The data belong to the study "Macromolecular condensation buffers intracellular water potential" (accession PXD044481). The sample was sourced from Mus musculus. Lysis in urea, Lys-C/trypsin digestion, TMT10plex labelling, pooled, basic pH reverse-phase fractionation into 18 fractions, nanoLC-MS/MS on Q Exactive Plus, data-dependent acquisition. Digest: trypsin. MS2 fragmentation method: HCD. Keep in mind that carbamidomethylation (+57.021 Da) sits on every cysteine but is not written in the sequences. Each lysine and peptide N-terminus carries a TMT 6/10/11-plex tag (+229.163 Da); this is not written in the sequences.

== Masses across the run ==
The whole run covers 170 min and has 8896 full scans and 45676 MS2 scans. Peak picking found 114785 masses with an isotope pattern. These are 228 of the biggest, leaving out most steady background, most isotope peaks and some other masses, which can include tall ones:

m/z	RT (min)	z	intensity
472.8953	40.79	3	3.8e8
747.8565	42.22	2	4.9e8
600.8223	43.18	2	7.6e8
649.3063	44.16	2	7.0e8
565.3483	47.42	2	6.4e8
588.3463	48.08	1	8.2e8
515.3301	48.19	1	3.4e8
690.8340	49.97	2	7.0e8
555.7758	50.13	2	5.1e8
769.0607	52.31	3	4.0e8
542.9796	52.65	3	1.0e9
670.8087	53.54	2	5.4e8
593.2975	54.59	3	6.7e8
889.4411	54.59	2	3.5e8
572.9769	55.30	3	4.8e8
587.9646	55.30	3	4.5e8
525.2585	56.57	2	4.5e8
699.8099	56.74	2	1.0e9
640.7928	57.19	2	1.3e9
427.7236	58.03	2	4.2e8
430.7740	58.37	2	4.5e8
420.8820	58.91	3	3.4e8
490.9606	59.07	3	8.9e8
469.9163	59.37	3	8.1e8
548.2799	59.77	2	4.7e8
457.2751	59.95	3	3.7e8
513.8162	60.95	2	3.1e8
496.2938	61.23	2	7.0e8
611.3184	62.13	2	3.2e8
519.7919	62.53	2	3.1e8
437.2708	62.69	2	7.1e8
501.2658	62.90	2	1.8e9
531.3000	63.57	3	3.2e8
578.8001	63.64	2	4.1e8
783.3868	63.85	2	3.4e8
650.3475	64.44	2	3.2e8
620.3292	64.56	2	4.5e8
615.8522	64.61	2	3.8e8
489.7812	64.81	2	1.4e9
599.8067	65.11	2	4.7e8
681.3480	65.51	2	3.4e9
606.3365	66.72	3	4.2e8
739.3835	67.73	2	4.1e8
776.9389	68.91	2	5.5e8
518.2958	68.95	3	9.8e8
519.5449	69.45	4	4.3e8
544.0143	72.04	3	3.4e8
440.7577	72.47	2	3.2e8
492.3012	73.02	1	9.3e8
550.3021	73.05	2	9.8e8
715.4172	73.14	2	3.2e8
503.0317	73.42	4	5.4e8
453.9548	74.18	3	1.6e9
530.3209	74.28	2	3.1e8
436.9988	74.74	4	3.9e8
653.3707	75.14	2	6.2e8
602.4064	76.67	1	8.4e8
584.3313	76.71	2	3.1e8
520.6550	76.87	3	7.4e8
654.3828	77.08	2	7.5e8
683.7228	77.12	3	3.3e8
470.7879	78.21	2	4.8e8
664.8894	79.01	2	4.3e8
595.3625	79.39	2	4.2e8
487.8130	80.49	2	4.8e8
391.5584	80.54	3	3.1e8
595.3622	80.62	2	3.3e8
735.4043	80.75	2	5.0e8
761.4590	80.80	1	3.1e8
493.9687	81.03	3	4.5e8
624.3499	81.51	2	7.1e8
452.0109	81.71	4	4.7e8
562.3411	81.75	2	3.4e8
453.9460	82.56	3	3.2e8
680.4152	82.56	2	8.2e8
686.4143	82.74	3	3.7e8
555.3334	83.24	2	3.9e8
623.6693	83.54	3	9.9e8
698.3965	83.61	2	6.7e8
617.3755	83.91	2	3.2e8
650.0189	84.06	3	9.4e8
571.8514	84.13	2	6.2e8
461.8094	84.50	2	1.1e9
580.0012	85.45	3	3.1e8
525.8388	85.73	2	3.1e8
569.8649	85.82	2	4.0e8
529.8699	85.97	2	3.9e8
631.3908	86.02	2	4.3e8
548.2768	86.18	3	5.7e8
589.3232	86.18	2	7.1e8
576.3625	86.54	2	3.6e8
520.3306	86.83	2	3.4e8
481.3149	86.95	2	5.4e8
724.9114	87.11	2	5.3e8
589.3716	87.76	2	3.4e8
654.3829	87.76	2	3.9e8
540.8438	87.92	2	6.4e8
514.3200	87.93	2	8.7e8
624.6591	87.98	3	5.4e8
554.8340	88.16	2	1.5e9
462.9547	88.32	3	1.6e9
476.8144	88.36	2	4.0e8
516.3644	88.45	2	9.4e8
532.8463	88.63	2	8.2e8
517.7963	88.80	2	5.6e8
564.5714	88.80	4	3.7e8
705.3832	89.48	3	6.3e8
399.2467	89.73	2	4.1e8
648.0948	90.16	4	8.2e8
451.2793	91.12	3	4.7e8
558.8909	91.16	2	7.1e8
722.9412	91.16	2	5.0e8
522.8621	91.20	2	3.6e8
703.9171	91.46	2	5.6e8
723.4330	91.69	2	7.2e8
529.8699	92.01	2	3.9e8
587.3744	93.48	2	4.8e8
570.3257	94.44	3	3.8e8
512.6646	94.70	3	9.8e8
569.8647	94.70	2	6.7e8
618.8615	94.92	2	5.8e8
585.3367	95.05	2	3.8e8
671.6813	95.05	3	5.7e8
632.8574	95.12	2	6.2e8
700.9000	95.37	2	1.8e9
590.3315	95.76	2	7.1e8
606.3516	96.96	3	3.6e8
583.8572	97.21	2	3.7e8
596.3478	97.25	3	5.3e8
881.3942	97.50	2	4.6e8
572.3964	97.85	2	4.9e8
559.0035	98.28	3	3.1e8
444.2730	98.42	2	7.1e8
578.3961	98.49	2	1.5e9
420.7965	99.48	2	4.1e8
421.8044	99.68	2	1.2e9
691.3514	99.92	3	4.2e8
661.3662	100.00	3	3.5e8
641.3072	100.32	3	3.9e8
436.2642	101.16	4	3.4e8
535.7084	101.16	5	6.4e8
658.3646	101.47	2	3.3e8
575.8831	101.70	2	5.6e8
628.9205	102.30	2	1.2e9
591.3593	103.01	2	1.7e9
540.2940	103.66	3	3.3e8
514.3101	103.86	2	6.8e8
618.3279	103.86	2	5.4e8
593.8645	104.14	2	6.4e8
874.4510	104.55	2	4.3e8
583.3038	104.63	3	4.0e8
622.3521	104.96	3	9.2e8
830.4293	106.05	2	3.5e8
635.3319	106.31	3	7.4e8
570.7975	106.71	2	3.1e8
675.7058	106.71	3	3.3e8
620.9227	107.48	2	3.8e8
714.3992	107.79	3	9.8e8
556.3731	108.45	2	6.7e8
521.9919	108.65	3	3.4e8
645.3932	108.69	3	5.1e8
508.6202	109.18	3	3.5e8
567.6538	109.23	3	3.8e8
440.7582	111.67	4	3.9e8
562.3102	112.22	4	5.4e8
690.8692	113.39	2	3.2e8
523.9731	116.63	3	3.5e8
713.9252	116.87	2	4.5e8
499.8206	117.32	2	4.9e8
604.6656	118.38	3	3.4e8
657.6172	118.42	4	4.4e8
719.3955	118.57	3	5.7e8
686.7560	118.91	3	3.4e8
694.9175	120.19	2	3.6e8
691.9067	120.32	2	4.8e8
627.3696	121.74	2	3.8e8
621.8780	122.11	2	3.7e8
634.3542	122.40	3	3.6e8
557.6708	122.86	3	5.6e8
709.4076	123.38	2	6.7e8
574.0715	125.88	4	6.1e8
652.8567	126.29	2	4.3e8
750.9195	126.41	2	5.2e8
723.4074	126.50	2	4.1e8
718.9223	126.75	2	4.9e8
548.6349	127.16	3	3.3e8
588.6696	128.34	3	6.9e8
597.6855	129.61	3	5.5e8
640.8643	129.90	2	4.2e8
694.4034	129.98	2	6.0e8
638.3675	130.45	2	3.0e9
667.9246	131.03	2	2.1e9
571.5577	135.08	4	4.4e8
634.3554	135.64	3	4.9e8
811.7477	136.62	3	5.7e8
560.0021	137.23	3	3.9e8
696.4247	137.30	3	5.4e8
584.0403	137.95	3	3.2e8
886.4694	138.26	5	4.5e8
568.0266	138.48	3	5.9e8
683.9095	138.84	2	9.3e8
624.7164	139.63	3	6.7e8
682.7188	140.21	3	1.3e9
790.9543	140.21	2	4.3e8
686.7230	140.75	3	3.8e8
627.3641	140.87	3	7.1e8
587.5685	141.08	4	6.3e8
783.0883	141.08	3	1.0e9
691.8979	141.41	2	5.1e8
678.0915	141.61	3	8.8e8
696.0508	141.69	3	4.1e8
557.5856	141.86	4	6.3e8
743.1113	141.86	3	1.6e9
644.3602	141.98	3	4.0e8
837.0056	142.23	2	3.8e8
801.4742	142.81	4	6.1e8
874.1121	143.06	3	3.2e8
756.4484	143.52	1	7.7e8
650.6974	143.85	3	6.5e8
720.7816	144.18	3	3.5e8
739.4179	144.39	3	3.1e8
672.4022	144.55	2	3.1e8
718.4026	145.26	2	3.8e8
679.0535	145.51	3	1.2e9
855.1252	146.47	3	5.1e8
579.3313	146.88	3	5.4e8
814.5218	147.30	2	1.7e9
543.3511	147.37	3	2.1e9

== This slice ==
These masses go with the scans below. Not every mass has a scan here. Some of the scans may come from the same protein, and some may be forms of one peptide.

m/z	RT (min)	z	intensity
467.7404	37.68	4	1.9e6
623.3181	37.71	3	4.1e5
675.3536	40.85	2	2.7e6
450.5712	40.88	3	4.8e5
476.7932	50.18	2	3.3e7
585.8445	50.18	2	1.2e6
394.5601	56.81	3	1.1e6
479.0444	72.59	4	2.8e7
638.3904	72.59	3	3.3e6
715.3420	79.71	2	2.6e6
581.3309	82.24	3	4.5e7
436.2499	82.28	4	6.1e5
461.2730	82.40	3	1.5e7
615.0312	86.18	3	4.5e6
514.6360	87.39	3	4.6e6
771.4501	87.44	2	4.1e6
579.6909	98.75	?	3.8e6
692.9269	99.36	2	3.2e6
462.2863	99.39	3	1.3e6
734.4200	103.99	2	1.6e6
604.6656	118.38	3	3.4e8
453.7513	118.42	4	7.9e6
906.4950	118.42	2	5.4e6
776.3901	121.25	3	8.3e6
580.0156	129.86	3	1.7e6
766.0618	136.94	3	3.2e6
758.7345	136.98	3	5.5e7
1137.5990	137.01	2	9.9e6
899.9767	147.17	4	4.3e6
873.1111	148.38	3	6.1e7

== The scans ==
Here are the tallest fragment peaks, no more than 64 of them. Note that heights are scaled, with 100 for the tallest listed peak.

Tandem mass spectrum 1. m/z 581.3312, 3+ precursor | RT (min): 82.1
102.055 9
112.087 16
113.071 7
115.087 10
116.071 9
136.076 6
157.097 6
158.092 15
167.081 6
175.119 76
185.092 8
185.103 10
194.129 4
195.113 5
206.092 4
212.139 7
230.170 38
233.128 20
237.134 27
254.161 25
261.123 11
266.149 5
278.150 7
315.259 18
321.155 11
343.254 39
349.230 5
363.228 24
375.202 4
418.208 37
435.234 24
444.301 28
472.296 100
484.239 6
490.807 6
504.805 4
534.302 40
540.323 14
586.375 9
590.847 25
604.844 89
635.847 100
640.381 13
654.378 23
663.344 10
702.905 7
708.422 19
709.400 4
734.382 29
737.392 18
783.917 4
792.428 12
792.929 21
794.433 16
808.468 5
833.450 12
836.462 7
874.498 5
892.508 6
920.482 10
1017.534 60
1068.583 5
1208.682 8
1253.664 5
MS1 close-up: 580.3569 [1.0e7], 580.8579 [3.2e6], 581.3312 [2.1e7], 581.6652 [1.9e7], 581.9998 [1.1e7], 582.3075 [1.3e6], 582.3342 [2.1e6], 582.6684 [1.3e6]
What each peak is: 175.119: y1, 435.234: y3, 534.302: y4, 663.344: y5, 734.382: y6, 833.450: y7, 920.482: y8, 1017.534: y9, 635.847: y11++, 343.254: b1, 472.296: b2, 363.228: b4++, 504.805: b7++, 540.323: b8++, 1208.682: b9, 604.844: b9++, 654.378: b10++, 702.905: b11++, 158.092: y1-NH3, 321.155: y2-NH3, 418.208: y3-NH3, 1253.664: y11-NH3, 708.422: b4-NH3, 892.508: b6-NH3, 315.259: a1, 444.301: a2, 157.097: PS-CO internal, 167.081: PS-H2O internal, 185.092: PS internal, 233.128: PY-CO internal, 254.161: PR internal, 261.123: PY internal, 484.239: PSVAE internal, 102.055: Imm-E, 112.087: Imm-R-NH3, 136.076: Imm-Y, 230.170: whole tag
Best candidate: LEPRPSVAEVPYR
P(correct): 0.99

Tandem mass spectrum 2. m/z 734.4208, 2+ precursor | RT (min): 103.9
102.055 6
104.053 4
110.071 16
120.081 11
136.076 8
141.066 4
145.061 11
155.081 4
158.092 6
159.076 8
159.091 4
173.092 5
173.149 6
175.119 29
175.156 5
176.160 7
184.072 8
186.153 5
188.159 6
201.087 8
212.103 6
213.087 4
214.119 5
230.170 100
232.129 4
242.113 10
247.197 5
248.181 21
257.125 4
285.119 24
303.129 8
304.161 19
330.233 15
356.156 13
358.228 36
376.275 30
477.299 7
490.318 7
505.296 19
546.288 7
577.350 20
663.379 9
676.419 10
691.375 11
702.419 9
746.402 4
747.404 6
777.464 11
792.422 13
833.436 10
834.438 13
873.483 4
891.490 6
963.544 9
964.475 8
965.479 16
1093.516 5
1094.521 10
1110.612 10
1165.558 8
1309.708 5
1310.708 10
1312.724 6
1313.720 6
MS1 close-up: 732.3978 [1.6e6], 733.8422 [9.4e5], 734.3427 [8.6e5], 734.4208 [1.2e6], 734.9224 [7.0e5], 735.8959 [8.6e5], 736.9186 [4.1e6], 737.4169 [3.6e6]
What each peak is: 376.275: y1, 490.318: y2, 577.350: y3, 676.419: y4, 777.464: y5, 963.544: y6, 1110.612: y7, 358.228: b1, 505.296: b2, 691.375: b3, 792.422: b4, 891.490: b5, 873.483: b5-H2O, 330.233: a1, 477.299: a2, 663.379: a3, 120.081: Imm-F, 159.091: Imm-W, 230.170: whole tag
Best candidate: QFWTVSNK
P(correct): 0.99

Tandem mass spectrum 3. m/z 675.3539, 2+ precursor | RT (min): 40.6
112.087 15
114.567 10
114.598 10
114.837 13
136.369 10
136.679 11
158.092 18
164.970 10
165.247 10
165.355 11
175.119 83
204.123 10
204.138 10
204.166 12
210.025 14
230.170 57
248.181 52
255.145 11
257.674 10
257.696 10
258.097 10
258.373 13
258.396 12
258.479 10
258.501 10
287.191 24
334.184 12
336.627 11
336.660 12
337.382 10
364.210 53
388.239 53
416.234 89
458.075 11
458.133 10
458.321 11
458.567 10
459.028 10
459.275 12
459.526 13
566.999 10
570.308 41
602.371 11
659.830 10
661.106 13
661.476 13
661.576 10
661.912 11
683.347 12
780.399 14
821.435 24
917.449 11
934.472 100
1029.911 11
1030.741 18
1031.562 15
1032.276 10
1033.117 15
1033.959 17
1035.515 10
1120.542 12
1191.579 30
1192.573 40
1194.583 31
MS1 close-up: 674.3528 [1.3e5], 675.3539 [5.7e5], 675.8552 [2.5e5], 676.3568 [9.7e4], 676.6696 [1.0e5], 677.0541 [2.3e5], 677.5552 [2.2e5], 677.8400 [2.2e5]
What each peak is: 175.119: y1, 683.347: y7, 780.399: y8, 934.472: y10, 287.191: b1, 416.234: b2, 570.308: b4, 821.435: b7, 158.092: y1-NH3, 917.449: y10-NH3, 388.239: a2, 112.087: Imm-R-NH3, 230.170: whole tag
Best candidate: GEPGPPGPAGER
P(correct): 0.99

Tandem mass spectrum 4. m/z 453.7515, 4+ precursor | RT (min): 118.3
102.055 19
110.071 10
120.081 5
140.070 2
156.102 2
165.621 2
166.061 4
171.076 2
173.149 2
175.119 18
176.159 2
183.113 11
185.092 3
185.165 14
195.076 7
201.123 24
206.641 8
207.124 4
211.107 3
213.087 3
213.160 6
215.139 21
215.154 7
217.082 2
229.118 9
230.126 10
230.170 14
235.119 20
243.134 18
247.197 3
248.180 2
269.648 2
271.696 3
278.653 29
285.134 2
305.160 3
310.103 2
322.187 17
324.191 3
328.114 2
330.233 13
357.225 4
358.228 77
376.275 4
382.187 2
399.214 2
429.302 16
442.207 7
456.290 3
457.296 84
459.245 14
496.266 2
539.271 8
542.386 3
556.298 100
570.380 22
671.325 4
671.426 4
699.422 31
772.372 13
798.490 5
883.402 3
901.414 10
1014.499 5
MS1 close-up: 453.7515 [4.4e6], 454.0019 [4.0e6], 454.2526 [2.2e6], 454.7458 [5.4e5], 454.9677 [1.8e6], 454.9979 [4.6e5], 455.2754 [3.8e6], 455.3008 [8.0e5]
What each peak is: 175.119: y1, 322.187: y2, 459.245: y3, 230.126: y3++, 556.298: y4, 278.653: y4++, 671.325: y5, 772.372: y6, 901.414: y7, 1014.499: y8, 358.228: b1, 457.296: b2, 570.380: b3, 699.422: b4, 798.490: b5, 305.160: y2-NH3, 539.271: y4-NH3, 883.402: y7-H2O, 442.207: y7-H2O++, 330.233: a1, 429.302: a2, 542.386: a3, 671.426: a4, 185.092: DP-CO internal, 185.165: VI-CO internal, 201.123: EV-CO internal, 207.124: PH-CO internal, 211.107: EV-H2O internal, 213.087: DP internal, 213.160: VI internal, 215.139: IE-CO internal, 217.082: TD internal, 229.118: EV internal, 235.119: PH internal, 243.134: IE internal, 285.134: HF internal, 382.187: PHF internal, 102.055: Imm-E, 110.071: Imm-H, 120.081: Imm-F, 230.170: whole tag
Best candidate: QVIEVLETDPHFR
P(correct): 0.99

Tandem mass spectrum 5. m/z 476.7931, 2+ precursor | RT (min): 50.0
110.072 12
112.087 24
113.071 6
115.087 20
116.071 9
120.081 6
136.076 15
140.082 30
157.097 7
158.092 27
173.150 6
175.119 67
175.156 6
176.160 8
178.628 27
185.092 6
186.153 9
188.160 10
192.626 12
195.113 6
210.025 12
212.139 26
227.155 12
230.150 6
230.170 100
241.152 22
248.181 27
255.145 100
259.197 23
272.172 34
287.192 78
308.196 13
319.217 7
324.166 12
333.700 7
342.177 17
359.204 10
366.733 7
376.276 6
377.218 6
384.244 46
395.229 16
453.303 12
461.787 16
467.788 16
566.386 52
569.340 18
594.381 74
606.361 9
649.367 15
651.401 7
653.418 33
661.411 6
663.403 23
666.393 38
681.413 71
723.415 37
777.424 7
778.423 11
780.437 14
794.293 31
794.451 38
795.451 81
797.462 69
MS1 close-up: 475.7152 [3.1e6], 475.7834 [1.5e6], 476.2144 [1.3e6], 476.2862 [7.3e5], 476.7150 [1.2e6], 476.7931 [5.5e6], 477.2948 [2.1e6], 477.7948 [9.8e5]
What each peak is: 175.119: y1, 272.172: y2, 359.204: y3, 569.340: y5, 666.393: y6, 333.700: y6++, 287.192: b1, 384.244: b2, 594.381: b4, 681.413: b5, 158.092: y1-NH3, 255.145: y2-NH3, 342.177: y3-NH3, 649.367: y6-NH3, 663.403: b5-H2O, 259.197: a1, 453.303: a3, 566.386: a4, 653.418: a5, 467.788: p-H2O++, 157.097: SP-CO internal, 185.092: SP internal, 195.113: PP internal, 308.196: PPL internal, 395.229: PPLS internal, 112.087: Imm-R-NH3, 230.170: whole tag
Best candidate: GPPLSPR
P(correct): 0.98

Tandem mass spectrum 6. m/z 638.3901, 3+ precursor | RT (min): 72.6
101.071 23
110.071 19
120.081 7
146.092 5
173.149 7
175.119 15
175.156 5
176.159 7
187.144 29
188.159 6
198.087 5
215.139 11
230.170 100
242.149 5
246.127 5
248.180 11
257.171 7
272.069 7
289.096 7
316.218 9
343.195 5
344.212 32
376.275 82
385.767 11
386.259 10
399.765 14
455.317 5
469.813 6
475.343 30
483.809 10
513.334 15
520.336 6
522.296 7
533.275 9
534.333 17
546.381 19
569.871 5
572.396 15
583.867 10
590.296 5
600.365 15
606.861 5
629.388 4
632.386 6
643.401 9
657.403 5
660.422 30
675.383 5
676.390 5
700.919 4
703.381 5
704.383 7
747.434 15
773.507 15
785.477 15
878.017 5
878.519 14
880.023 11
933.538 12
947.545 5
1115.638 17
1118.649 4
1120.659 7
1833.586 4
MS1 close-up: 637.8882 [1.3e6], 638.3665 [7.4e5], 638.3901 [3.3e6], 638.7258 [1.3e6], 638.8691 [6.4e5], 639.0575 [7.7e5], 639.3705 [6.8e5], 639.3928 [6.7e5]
What each peak is: 376.275: y1, 513.334: y2, 257.171: y2++, 600.365: y3, 747.434: y4, 947.545: y6, 1115.638: y8, 785.477: y10++, 344.212: b1, 399.765: b3++, 483.809: b5++, 534.333: b6++, 583.867: b7++, 657.403: b8++, 700.919: b9++, 316.218: a1, 632.386: p-H2O+++, 110.071: Imm-H, 120.081: Imm-F, 230.170: whole tag
Best candidate: NPKPATVFSHK
P(correct): 0.99

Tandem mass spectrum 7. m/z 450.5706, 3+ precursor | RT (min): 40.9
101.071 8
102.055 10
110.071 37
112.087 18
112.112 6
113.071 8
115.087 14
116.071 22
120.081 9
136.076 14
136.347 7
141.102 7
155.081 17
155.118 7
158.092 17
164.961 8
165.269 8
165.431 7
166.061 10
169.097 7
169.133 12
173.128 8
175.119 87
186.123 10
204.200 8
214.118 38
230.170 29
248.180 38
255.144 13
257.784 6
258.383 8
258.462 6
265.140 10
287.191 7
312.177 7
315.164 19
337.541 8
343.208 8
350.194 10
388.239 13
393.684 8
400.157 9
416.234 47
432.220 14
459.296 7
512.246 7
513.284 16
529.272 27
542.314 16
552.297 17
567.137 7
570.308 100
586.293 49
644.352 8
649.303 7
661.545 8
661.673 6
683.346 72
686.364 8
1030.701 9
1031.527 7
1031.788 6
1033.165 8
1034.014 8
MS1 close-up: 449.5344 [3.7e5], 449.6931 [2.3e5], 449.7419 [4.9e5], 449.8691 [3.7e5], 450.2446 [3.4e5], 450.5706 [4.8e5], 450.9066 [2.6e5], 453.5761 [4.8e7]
Same neutral mass as scan 3, at another charge and at about the same time. The peaks in common include scan 3's b1, b2, b4, y1 and y7.
What each peak is: 175.119: y1, 432.220: y4, 529.272: y5, 265.140: y5++, 586.293: y6, 683.346: y7, 287.191: b1, 416.234: b2, 513.284: b3, 570.308: b4, 158.092: y1-NH3, 512.246: y5-NH3, 552.297: b4-H2O, 388.239: a2, 542.314: a4, 141.102: PA-CO internal, 155.081: PG internal, 169.097: PA internal, 102.055: Imm-E, 112.087: Imm-R-NH3, 230.170: whole tag
Best candidate: GEPGPPGPAGER
P(correct): 0.99

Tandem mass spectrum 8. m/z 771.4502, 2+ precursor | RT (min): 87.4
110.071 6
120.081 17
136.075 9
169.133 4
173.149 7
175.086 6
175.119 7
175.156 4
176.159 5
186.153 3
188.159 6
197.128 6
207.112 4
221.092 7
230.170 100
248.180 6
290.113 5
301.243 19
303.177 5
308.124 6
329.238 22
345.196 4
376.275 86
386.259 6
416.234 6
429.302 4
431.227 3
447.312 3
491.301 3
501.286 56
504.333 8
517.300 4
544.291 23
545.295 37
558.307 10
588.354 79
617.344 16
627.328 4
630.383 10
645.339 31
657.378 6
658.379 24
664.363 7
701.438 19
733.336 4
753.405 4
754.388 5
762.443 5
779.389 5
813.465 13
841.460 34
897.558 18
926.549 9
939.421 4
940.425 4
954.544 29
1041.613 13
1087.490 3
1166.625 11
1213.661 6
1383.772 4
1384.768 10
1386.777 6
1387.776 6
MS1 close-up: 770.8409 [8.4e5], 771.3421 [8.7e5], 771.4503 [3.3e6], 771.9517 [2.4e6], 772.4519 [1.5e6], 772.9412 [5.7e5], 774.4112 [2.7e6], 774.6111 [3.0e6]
What each peak is: 376.275: y1, 491.301: y2, 588.354: y3, 701.438: y4, 897.558: y6, 1041.613: y8, 1213.661: y10, 329.238: b1, 386.259: b2, 501.286: b3, 558.307: b4, 645.339: b5, 841.460: b7, 954.544: b8, 1166.625: b10, 627.328: b5-H2O, 301.243: a1, 617.344: a5, 813.465: a7, 926.549: a8, 762.443: p-H2O++, 169.133: PV-CO internal, 197.128: PV internal, 230.170: whole tag
Best candidate: VGDGSPVLPDK
P(correct): 0.99

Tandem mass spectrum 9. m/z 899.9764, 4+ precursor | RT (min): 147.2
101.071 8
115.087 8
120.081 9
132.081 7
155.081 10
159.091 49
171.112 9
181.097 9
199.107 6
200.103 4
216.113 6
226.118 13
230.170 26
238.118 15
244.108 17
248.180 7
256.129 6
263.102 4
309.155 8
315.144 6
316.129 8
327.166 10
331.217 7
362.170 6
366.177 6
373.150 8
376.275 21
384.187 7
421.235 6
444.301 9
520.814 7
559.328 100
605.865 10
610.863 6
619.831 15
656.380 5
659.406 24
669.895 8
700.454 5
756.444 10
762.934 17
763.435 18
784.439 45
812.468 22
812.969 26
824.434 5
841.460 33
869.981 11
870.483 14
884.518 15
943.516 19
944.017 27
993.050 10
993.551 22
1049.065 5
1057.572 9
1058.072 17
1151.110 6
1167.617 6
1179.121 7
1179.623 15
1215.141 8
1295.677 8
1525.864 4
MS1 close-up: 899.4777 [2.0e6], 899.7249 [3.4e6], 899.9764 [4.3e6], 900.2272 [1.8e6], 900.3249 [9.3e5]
What each peak is: 376.275: y1, 659.406: y3, 884.518: y5, 520.814: y6++, 605.865: y8++, 669.895: y9++, 762.934: y10++, 812.468: y11++, 869.981: y12++, 943.516: y13++, 993.050: y14++, 1057.572: y15++, 1179.121: y17++, 331.217: b1, 444.301: b2, 559.328: b3, 656.380: b4, 784.439: b5, 841.460: b6, 1167.617: b9, 1295.677: b11, 1049.065: y15-NH3++, 824.434: b6-NH3, 756.444: a5, 155.081: GP internal, 171.112: GL internal, 181.097: PT-H2O internal, 199.107: PT internal, 200.103: QA internal, 216.113: GW-CO internal, 226.118: PQ internal, 238.118: GPT-H2O internal, 244.108: GW internal, 256.129: GPT internal, 263.102: FD internal, 309.155: PTQ-H2O internal, 315.144: WQ internal, 316.129: WE internal, 327.166: PTQ internal, 362.170: VFD internal, 373.150: GWE internal, 384.187: QGPT internal, 101.071: Imm-Q, 120.081: Imm-F, 159.091: Imm-W, 230.170: whole tag, 763.435: y10++ isotope, 812.969: y11++ isotope, 870.483: y12++ isotope, 944.017: y13++ isotope, 993.551: y14++ isotope, 1058.072: y15++ isotope, 1179.623: y17++ isotope
Best candidate: TLDPQGPTQAGWEVFDVWQGLRPQPWK with an M+2 precursor
P(correct): 0.99

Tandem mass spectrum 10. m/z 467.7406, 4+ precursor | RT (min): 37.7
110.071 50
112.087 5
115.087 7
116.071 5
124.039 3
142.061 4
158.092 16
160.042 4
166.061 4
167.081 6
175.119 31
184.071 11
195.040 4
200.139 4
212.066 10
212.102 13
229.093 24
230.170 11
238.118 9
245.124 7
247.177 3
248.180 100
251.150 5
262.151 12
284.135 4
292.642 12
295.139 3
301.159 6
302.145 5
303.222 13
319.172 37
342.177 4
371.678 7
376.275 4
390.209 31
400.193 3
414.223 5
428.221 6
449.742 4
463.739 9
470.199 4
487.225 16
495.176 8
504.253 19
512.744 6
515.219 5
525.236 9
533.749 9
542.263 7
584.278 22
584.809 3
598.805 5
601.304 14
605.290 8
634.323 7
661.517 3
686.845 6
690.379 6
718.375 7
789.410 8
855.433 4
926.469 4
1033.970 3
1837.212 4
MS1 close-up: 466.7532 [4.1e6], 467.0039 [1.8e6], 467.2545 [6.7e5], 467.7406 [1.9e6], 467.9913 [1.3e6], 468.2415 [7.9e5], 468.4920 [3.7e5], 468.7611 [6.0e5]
What each peak is: 175.119: y1, 262.151: y2, 319.172: y3, 390.209: y4, 504.253: y5, 601.304: y6, 301.159: y6++, 542.263: b7++, 598.805: b8++, 634.323: b9++, 158.092: y1-NH3, 245.124: y2-NH3, 302.145: y3-NH3, 487.225: y5-NH3, 584.278: y6-NH3, 292.642: y6-NH3++, 533.749: b7-NH3++, 212.102: PN internal, 251.150: IH internal, 110.071: Imm-H, 112.087: Imm-R-NH3, 230.170: whole tag
Best candidate: NNIHCNTIAPNAGSR
P(correct): 0.99

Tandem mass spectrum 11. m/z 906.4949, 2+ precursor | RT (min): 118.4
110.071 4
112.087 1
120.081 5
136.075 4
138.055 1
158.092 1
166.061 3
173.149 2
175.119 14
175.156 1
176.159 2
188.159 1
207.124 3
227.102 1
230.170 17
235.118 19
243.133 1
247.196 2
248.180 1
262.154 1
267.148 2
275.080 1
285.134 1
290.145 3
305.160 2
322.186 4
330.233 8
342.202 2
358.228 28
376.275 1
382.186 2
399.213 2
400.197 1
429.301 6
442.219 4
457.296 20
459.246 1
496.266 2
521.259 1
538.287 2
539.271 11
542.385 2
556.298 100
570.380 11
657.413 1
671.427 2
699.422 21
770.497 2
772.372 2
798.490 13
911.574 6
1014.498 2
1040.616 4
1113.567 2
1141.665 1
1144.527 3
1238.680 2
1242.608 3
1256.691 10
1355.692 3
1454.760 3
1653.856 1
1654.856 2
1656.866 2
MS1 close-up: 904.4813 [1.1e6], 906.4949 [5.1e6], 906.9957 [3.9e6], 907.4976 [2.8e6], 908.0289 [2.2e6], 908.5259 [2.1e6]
The same neutral mass as scan 4, in a different charge state and at about the same time. The peaks in common include that scan's b4, b5, y1, y2, y3, y4, y6 and y8.
What each peak is: 175.119: y1, 322.186: y2, 459.246: y3, 556.298: y4, 772.372: y6, 1014.498: y8, 1113.567: y9, 1242.608: y10, 1355.692: y11, 1454.760: y12, 358.228: b1, 457.296: b2, 570.380: b3, 699.422: b4, 798.490: b5, 911.574: b6, 1040.616: b7, 1141.665: b8, 1256.691: b9, 158.092: y1-NH3, 305.160: y2-NH3, 442.219: y3-NH3, 538.287: y4-H2O, 539.271: y4-NH3, 1238.680: b9-H2O, 330.233: a1, 429.301: a2, 542.385: a3, 671.427: a4, 770.497: a5, 207.124: PH-CO internal, 235.118: PH internal, 243.133: IE internal, 285.134: HF internal, 342.202: VIE internal, 382.186: PHF internal, 110.071: Imm-H, 112.087: Imm-R-NH3, 120.081: Imm-F, 230.170: whole tag
Best candidate: QVIEVLETDPHFR
P(correct): 0.99

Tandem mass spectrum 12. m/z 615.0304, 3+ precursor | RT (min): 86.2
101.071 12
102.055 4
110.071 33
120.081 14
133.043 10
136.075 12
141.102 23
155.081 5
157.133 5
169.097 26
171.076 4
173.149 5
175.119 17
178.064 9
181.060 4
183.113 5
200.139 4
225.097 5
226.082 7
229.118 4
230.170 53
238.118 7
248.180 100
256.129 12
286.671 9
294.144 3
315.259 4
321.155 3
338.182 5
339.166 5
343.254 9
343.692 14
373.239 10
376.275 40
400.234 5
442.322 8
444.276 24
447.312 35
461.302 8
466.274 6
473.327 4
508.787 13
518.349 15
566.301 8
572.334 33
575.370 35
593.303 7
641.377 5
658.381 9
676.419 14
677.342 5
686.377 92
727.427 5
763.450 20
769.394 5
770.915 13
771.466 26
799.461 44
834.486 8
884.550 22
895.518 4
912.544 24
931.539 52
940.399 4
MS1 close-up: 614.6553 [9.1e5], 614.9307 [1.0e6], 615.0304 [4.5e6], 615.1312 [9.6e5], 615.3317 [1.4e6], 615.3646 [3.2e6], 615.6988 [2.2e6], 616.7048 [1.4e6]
What each peak is: none made
Best candidate: unassigned

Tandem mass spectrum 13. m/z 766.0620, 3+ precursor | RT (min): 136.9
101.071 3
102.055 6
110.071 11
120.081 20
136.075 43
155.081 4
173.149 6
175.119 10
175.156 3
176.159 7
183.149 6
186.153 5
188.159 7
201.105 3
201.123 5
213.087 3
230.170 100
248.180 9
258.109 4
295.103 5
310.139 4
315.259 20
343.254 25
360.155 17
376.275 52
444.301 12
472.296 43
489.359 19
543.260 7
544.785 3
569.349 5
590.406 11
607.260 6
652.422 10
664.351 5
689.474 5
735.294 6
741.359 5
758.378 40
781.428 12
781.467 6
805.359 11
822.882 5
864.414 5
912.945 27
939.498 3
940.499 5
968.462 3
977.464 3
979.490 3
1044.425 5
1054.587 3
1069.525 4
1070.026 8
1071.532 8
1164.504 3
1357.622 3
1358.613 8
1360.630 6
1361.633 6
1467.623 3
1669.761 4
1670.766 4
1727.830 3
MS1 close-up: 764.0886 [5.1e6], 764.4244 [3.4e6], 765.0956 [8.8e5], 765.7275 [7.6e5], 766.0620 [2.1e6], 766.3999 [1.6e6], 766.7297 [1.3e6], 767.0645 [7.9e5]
What each peak is: 376.275: y1, 489.359: y2, 652.422: y3, 781.467: y4, 758.378: y10++, 1727.830: y12, 864.414: y12++, 912.945: y13++, 977.464: y14++, 343.254: b1, 472.296: b2, 569.349: b3, 781.428: b5, 939.498: b7, 968.462: y14-H2O++, 315.259: a1, 444.301: a2, 213.087: PD internal, 310.139: PPD internal, 102.055: Imm-E, 136.075: Imm-Y, 230.170: whole tag
Best candidate: IEPPDTGLYYDEYLK with a sodium ion in place of a proton (+21.982 Da); the site is not settled
P(correct): 0.90

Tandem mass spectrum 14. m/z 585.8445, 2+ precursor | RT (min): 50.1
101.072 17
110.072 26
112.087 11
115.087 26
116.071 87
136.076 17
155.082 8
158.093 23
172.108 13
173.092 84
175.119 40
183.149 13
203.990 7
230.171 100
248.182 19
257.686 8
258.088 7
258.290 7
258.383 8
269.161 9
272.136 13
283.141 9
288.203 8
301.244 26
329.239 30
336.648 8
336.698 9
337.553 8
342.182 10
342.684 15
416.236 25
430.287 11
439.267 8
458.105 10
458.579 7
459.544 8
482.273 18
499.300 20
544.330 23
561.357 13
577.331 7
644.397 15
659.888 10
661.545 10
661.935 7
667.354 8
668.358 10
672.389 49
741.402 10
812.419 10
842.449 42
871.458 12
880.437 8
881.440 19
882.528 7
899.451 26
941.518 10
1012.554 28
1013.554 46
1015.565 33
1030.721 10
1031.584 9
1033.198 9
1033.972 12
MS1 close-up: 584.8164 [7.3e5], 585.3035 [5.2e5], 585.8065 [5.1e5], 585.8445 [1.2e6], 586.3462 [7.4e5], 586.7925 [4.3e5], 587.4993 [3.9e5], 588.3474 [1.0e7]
What each peak is: 175.119: y1, 499.300: y5, 741.402: y7, 842.449: y8, 329.239: b1, 430.287: b2, 544.330: b3, 672.389: b4, 882.528: b6, 158.093: y1-NH3, 272.136: y3-NH3, 482.273: y5-NH3, 301.244: a1, 644.397: a4, 577.331: p-NH3++, 101.072: Imm-Q, 112.087: Imm-R-NH3, 230.171: whole tag
Best candidate: VTNQPLGGR
P(correct): 0.99

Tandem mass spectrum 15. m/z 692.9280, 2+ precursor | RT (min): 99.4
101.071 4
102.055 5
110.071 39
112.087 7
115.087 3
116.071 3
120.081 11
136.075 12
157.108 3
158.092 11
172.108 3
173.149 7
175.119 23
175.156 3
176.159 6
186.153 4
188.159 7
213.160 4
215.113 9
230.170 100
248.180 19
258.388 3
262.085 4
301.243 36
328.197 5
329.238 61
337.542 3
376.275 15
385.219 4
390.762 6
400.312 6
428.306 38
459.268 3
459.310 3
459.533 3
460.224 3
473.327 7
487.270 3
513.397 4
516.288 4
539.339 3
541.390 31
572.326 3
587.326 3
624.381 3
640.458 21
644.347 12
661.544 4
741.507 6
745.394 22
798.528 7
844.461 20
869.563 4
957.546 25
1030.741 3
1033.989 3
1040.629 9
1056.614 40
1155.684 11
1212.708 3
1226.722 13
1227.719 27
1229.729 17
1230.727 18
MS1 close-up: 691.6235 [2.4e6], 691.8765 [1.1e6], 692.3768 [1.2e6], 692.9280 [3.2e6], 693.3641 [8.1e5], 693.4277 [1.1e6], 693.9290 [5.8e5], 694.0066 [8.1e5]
What each peak is: 175.119: y1, 459.268: y5, 516.288: y6, 587.326: y7, 644.347: y8, 745.394: y9, 844.461: y10, 957.546: y11, 1056.614: y12, 329.238: b1, 428.306: b2, 541.390: b3, 640.458: b4, 741.507: b5, 798.528: b6, 869.563: b7, 1040.629: b10, 157.108: y1-H2O, 158.092: y1-NH3, 215.113: y2-NH3, 328.197: y3-NH3, 385.219: y4-NH3, 301.243: a1, 400.312: a2, 513.397: a3, 213.160: VL internal, 112.087: Imm-R-NH3, 230.170: whole tag
Best candidate: VVLVTGAGGGLGR
P(correct): 0.99

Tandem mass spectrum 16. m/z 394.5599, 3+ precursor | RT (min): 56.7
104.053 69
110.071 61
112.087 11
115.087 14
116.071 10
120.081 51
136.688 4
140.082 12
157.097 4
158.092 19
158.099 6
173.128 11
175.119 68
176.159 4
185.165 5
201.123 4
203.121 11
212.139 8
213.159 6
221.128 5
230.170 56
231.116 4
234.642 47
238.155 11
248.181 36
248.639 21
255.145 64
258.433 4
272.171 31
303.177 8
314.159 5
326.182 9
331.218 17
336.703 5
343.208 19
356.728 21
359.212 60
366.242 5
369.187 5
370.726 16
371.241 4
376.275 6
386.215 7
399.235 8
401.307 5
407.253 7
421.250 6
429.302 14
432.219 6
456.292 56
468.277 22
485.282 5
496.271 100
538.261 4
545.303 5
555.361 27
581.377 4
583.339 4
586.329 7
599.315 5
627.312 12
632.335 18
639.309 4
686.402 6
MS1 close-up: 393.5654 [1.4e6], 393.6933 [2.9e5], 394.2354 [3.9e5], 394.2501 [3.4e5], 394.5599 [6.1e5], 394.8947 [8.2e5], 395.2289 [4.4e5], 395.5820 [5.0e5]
What each peak is: 175.119: y1, 272.171: y2, 343.208: y3, 456.292: y4, 555.361: y5, 686.402: y6, 359.212: b1, 496.271: b2, 248.639: b2++, 627.312: b3, 314.159: b3++, 158.092: y1-NH3, 255.145: y2-NH3, 326.182: y3-NH3, 331.218: a1, 468.277: a2, 599.315: a3, 185.165: VL-CO internal, 203.121: MV-CO internal, 213.159: VL internal, 231.116: MV internal, 104.053: Imm-M, 110.071: Imm-H, 112.087: Imm-R-NH3, 230.170: whole tag
Best candidate: EHMVLAPR
P(correct): 0.99

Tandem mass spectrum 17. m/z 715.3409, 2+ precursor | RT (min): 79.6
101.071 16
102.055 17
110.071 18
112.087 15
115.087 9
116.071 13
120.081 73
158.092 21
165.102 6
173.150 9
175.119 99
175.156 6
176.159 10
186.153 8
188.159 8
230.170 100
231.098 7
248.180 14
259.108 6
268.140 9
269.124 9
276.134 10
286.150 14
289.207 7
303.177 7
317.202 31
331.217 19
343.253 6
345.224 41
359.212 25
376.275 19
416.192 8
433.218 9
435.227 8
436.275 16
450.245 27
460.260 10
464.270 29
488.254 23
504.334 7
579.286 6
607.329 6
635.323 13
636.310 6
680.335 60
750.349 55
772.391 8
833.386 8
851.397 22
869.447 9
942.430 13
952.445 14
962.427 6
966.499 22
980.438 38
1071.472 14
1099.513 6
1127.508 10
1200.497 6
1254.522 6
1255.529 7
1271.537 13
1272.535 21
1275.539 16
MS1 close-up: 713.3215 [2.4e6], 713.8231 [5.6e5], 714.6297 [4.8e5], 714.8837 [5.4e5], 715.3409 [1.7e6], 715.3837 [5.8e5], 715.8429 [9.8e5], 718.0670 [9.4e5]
What each peak is: 175.119: y1, 303.177: y2, 450.245: y3, 579.286: y4, 680.335: y5, 942.430: y7, 1071.472: y8, 359.212: b1, 488.254: b2, 635.323: b3, 750.349: b4, 851.397: b5, 980.438: b6, 1127.508: b7, 158.092: y1-NH3, 286.150: y2-NH3, 433.218: y3-NH3, 833.386: b5-H2O, 962.427: b6-H2O, 331.217: a1, 460.260: a2, 607.329: a3, 952.445: a6, 1099.513: a7, 231.098: TE internal, 276.134: FQ internal, 101.071: Imm-Q, 102.055: Imm-E, 112.087: Imm-R-NH3, 120.081: Imm-F, 230.170: whole tag
Best candidate: EEFDTEFQR
P(correct): 0.99

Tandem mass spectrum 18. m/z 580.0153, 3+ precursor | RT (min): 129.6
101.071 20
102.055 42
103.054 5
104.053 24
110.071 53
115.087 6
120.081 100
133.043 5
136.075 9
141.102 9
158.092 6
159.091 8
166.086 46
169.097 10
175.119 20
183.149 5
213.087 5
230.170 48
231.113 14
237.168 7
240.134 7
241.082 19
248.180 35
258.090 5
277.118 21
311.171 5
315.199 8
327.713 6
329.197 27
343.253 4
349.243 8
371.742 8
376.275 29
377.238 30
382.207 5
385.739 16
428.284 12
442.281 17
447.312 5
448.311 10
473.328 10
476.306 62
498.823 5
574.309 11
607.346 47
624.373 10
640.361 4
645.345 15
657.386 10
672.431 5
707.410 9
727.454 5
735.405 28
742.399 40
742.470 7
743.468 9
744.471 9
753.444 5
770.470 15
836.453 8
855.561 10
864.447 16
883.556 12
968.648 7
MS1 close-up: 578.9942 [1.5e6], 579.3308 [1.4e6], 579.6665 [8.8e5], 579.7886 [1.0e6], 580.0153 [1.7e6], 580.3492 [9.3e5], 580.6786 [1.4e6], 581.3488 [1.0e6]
What each peak is: 175.119: y1, 574.309: y5, 645.345: y6, 742.399: y7, 657.386: b4, 329.197: b4++, 770.470: b5, 385.739: b5++, 883.556: b6, 442.281: b6++, 498.823: b7++, 158.092: y1-NH3, 640.361: b4-NH3, 753.444: b5-NH3, 742.470: a5, 855.561: a6, 102.055: Imm-E, 159.091: Imm-W, 230.170: whole tag
Best candidate: RAAELLLPAAAAWR
P(correct): 0.99

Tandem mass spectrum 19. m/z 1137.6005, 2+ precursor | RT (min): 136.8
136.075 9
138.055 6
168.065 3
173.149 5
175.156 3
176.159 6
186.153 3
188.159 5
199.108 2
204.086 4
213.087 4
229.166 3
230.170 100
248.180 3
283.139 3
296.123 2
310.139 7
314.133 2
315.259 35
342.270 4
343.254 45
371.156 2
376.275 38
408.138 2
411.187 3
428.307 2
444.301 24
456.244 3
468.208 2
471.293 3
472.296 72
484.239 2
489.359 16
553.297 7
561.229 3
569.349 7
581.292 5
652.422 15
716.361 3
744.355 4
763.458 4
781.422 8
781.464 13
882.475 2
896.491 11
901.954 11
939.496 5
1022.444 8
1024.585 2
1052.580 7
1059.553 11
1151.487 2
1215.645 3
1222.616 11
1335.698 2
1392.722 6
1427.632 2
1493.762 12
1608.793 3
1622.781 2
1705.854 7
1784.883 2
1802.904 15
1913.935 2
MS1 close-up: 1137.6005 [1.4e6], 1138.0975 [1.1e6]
Relative to scan 13, this peptide measures about 21.98 Da lighter. The peaks in common include that scan's b2, b3, b5, b7, y1, y2, y3 and y4. Shifted by that mass, divided by the ion's charge: scan 13's y12 to 1705.854, y13++ to 901.954.
What each peak is: 376.275: y1, 489.359: y2, 652.422: y3, 781.464: y4, 896.491: y5, 1059.553: y6, 1222.616: y7, 1335.698: y8, 1392.722: y9, 1608.793: y11, 1705.854: y12, 1802.904: y13, 901.954: y13++, 343.254: b1, 472.296: b2, 569.349: b3, 781.422: b5, 882.475: b6, 939.496: b7, 1052.580: b8, 1215.645: b9, 1622.781: b12, 763.458: y4-H2O, 1784.883: y13-H2O, 1913.935: y14-H2O, 315.259: a1, 444.301: a2, 1024.585: a8, 213.087: PD internal, 296.123: PDT-H2O internal, 310.139: PPD internal, 314.133: PDT internal, 371.156: PDTG internal, 408.138: YDE internal, 411.187: PPDT internal, 468.208: PPDTG internal, 484.239: PDTGL internal, 581.292: PPDTGL internal, 136.075: Imm-Y, 230.170: whole tag
Best candidate: IEPPDTGLYYDEYLK
P(correct): 0.99

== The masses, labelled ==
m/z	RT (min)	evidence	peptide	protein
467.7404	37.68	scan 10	NNIHCNTIAPNAGSR	Hsd17b4
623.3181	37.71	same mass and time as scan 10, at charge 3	NNIHCNTIAPNAGSR	Hsd17b4
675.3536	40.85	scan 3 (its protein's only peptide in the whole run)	GEPGPPGPAGER	Colec12 (rests on one peptide)
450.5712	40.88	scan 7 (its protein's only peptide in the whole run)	GEPGPPGPAGER	Colec12 (rests on one peptide)
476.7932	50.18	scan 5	GPPLSPR	QNG1
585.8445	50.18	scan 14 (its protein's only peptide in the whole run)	VTNQPLGGR	Polr1b (rests on one peptide)
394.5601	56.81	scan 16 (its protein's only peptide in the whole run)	EHMVLAPR	Chaf1a (rests on one peptide)
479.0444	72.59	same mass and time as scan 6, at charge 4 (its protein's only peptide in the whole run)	NPKPATVFSHK	Pigk (rests on one peptide)
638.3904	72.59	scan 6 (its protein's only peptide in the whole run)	NPKPATVFSHK	Pigk (rests on one peptide)
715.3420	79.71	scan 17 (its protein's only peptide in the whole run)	EEFDTEFQR	Selenoo (rests on one peptide)
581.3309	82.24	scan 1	LEPRPSVAEVPYR	Septin9
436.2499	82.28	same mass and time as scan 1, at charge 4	LEPRPSVAEVPYR	Septin9
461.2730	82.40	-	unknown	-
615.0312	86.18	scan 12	unknown	-
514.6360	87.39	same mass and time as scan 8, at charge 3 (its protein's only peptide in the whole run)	VGDGSPVLPDK	Arl6ip6 (rests on one peptide)
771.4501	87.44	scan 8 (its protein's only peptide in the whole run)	VGDGSPVLPDK	Arl6ip6 (rests on one peptide)
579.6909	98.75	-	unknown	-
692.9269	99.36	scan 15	VVLVTGAGGGLGR	Hsd17b4
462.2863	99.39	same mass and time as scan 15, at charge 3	VVLVTGAGGGLGR	Hsd17b4
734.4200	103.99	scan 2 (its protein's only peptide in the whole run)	QFWTVSNK	Ints8 (rests on one peptide)
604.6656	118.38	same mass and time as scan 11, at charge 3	QVIEVLETDPHFR	Nucb2
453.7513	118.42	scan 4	QVIEVLETDPHFR	Nucb2
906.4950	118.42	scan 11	QVIEVLETDPHFR	Nucb2
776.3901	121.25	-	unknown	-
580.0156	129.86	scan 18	RAAELLLPAAAAWR	QNG1
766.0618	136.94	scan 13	IEPPDTGLYYDEYLK + a sodium ion in place of a proton (+21.982 Da) (site open)	Nucb2
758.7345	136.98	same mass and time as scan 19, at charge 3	IEPPDTGLYYDEYLK	Nucb2
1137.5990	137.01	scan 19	IEPPDTGLYYDEYLK	Nucb2
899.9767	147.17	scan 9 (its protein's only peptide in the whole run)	TLDPQGPTQAGWEVFDVWQGLRPQPWK with an M+2 precursor	Gdf6 (rests on one peptide)
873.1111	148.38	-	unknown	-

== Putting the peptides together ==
- Scans 4, 11, 13 and 19: 2 peptides of Nucleobindin-2 (Nucb2, P81117). These scans cover residues 45-72 of its 420 residues.
- Scans 5 and 18: 2 peptides of Queuosine 5'-phosphate N-glycosylase/hydrolase (QNG1, G3X8U3). These scans cover residues 2-8 and 30-43 of its 338 residues.
- Scans 10 and 15: 2 peptides of Peroxisomal multifunctional enzyme type 2 (Hsd17b4, P51660). These scans cover residues 11-23 and 185-199 of its 735 residues.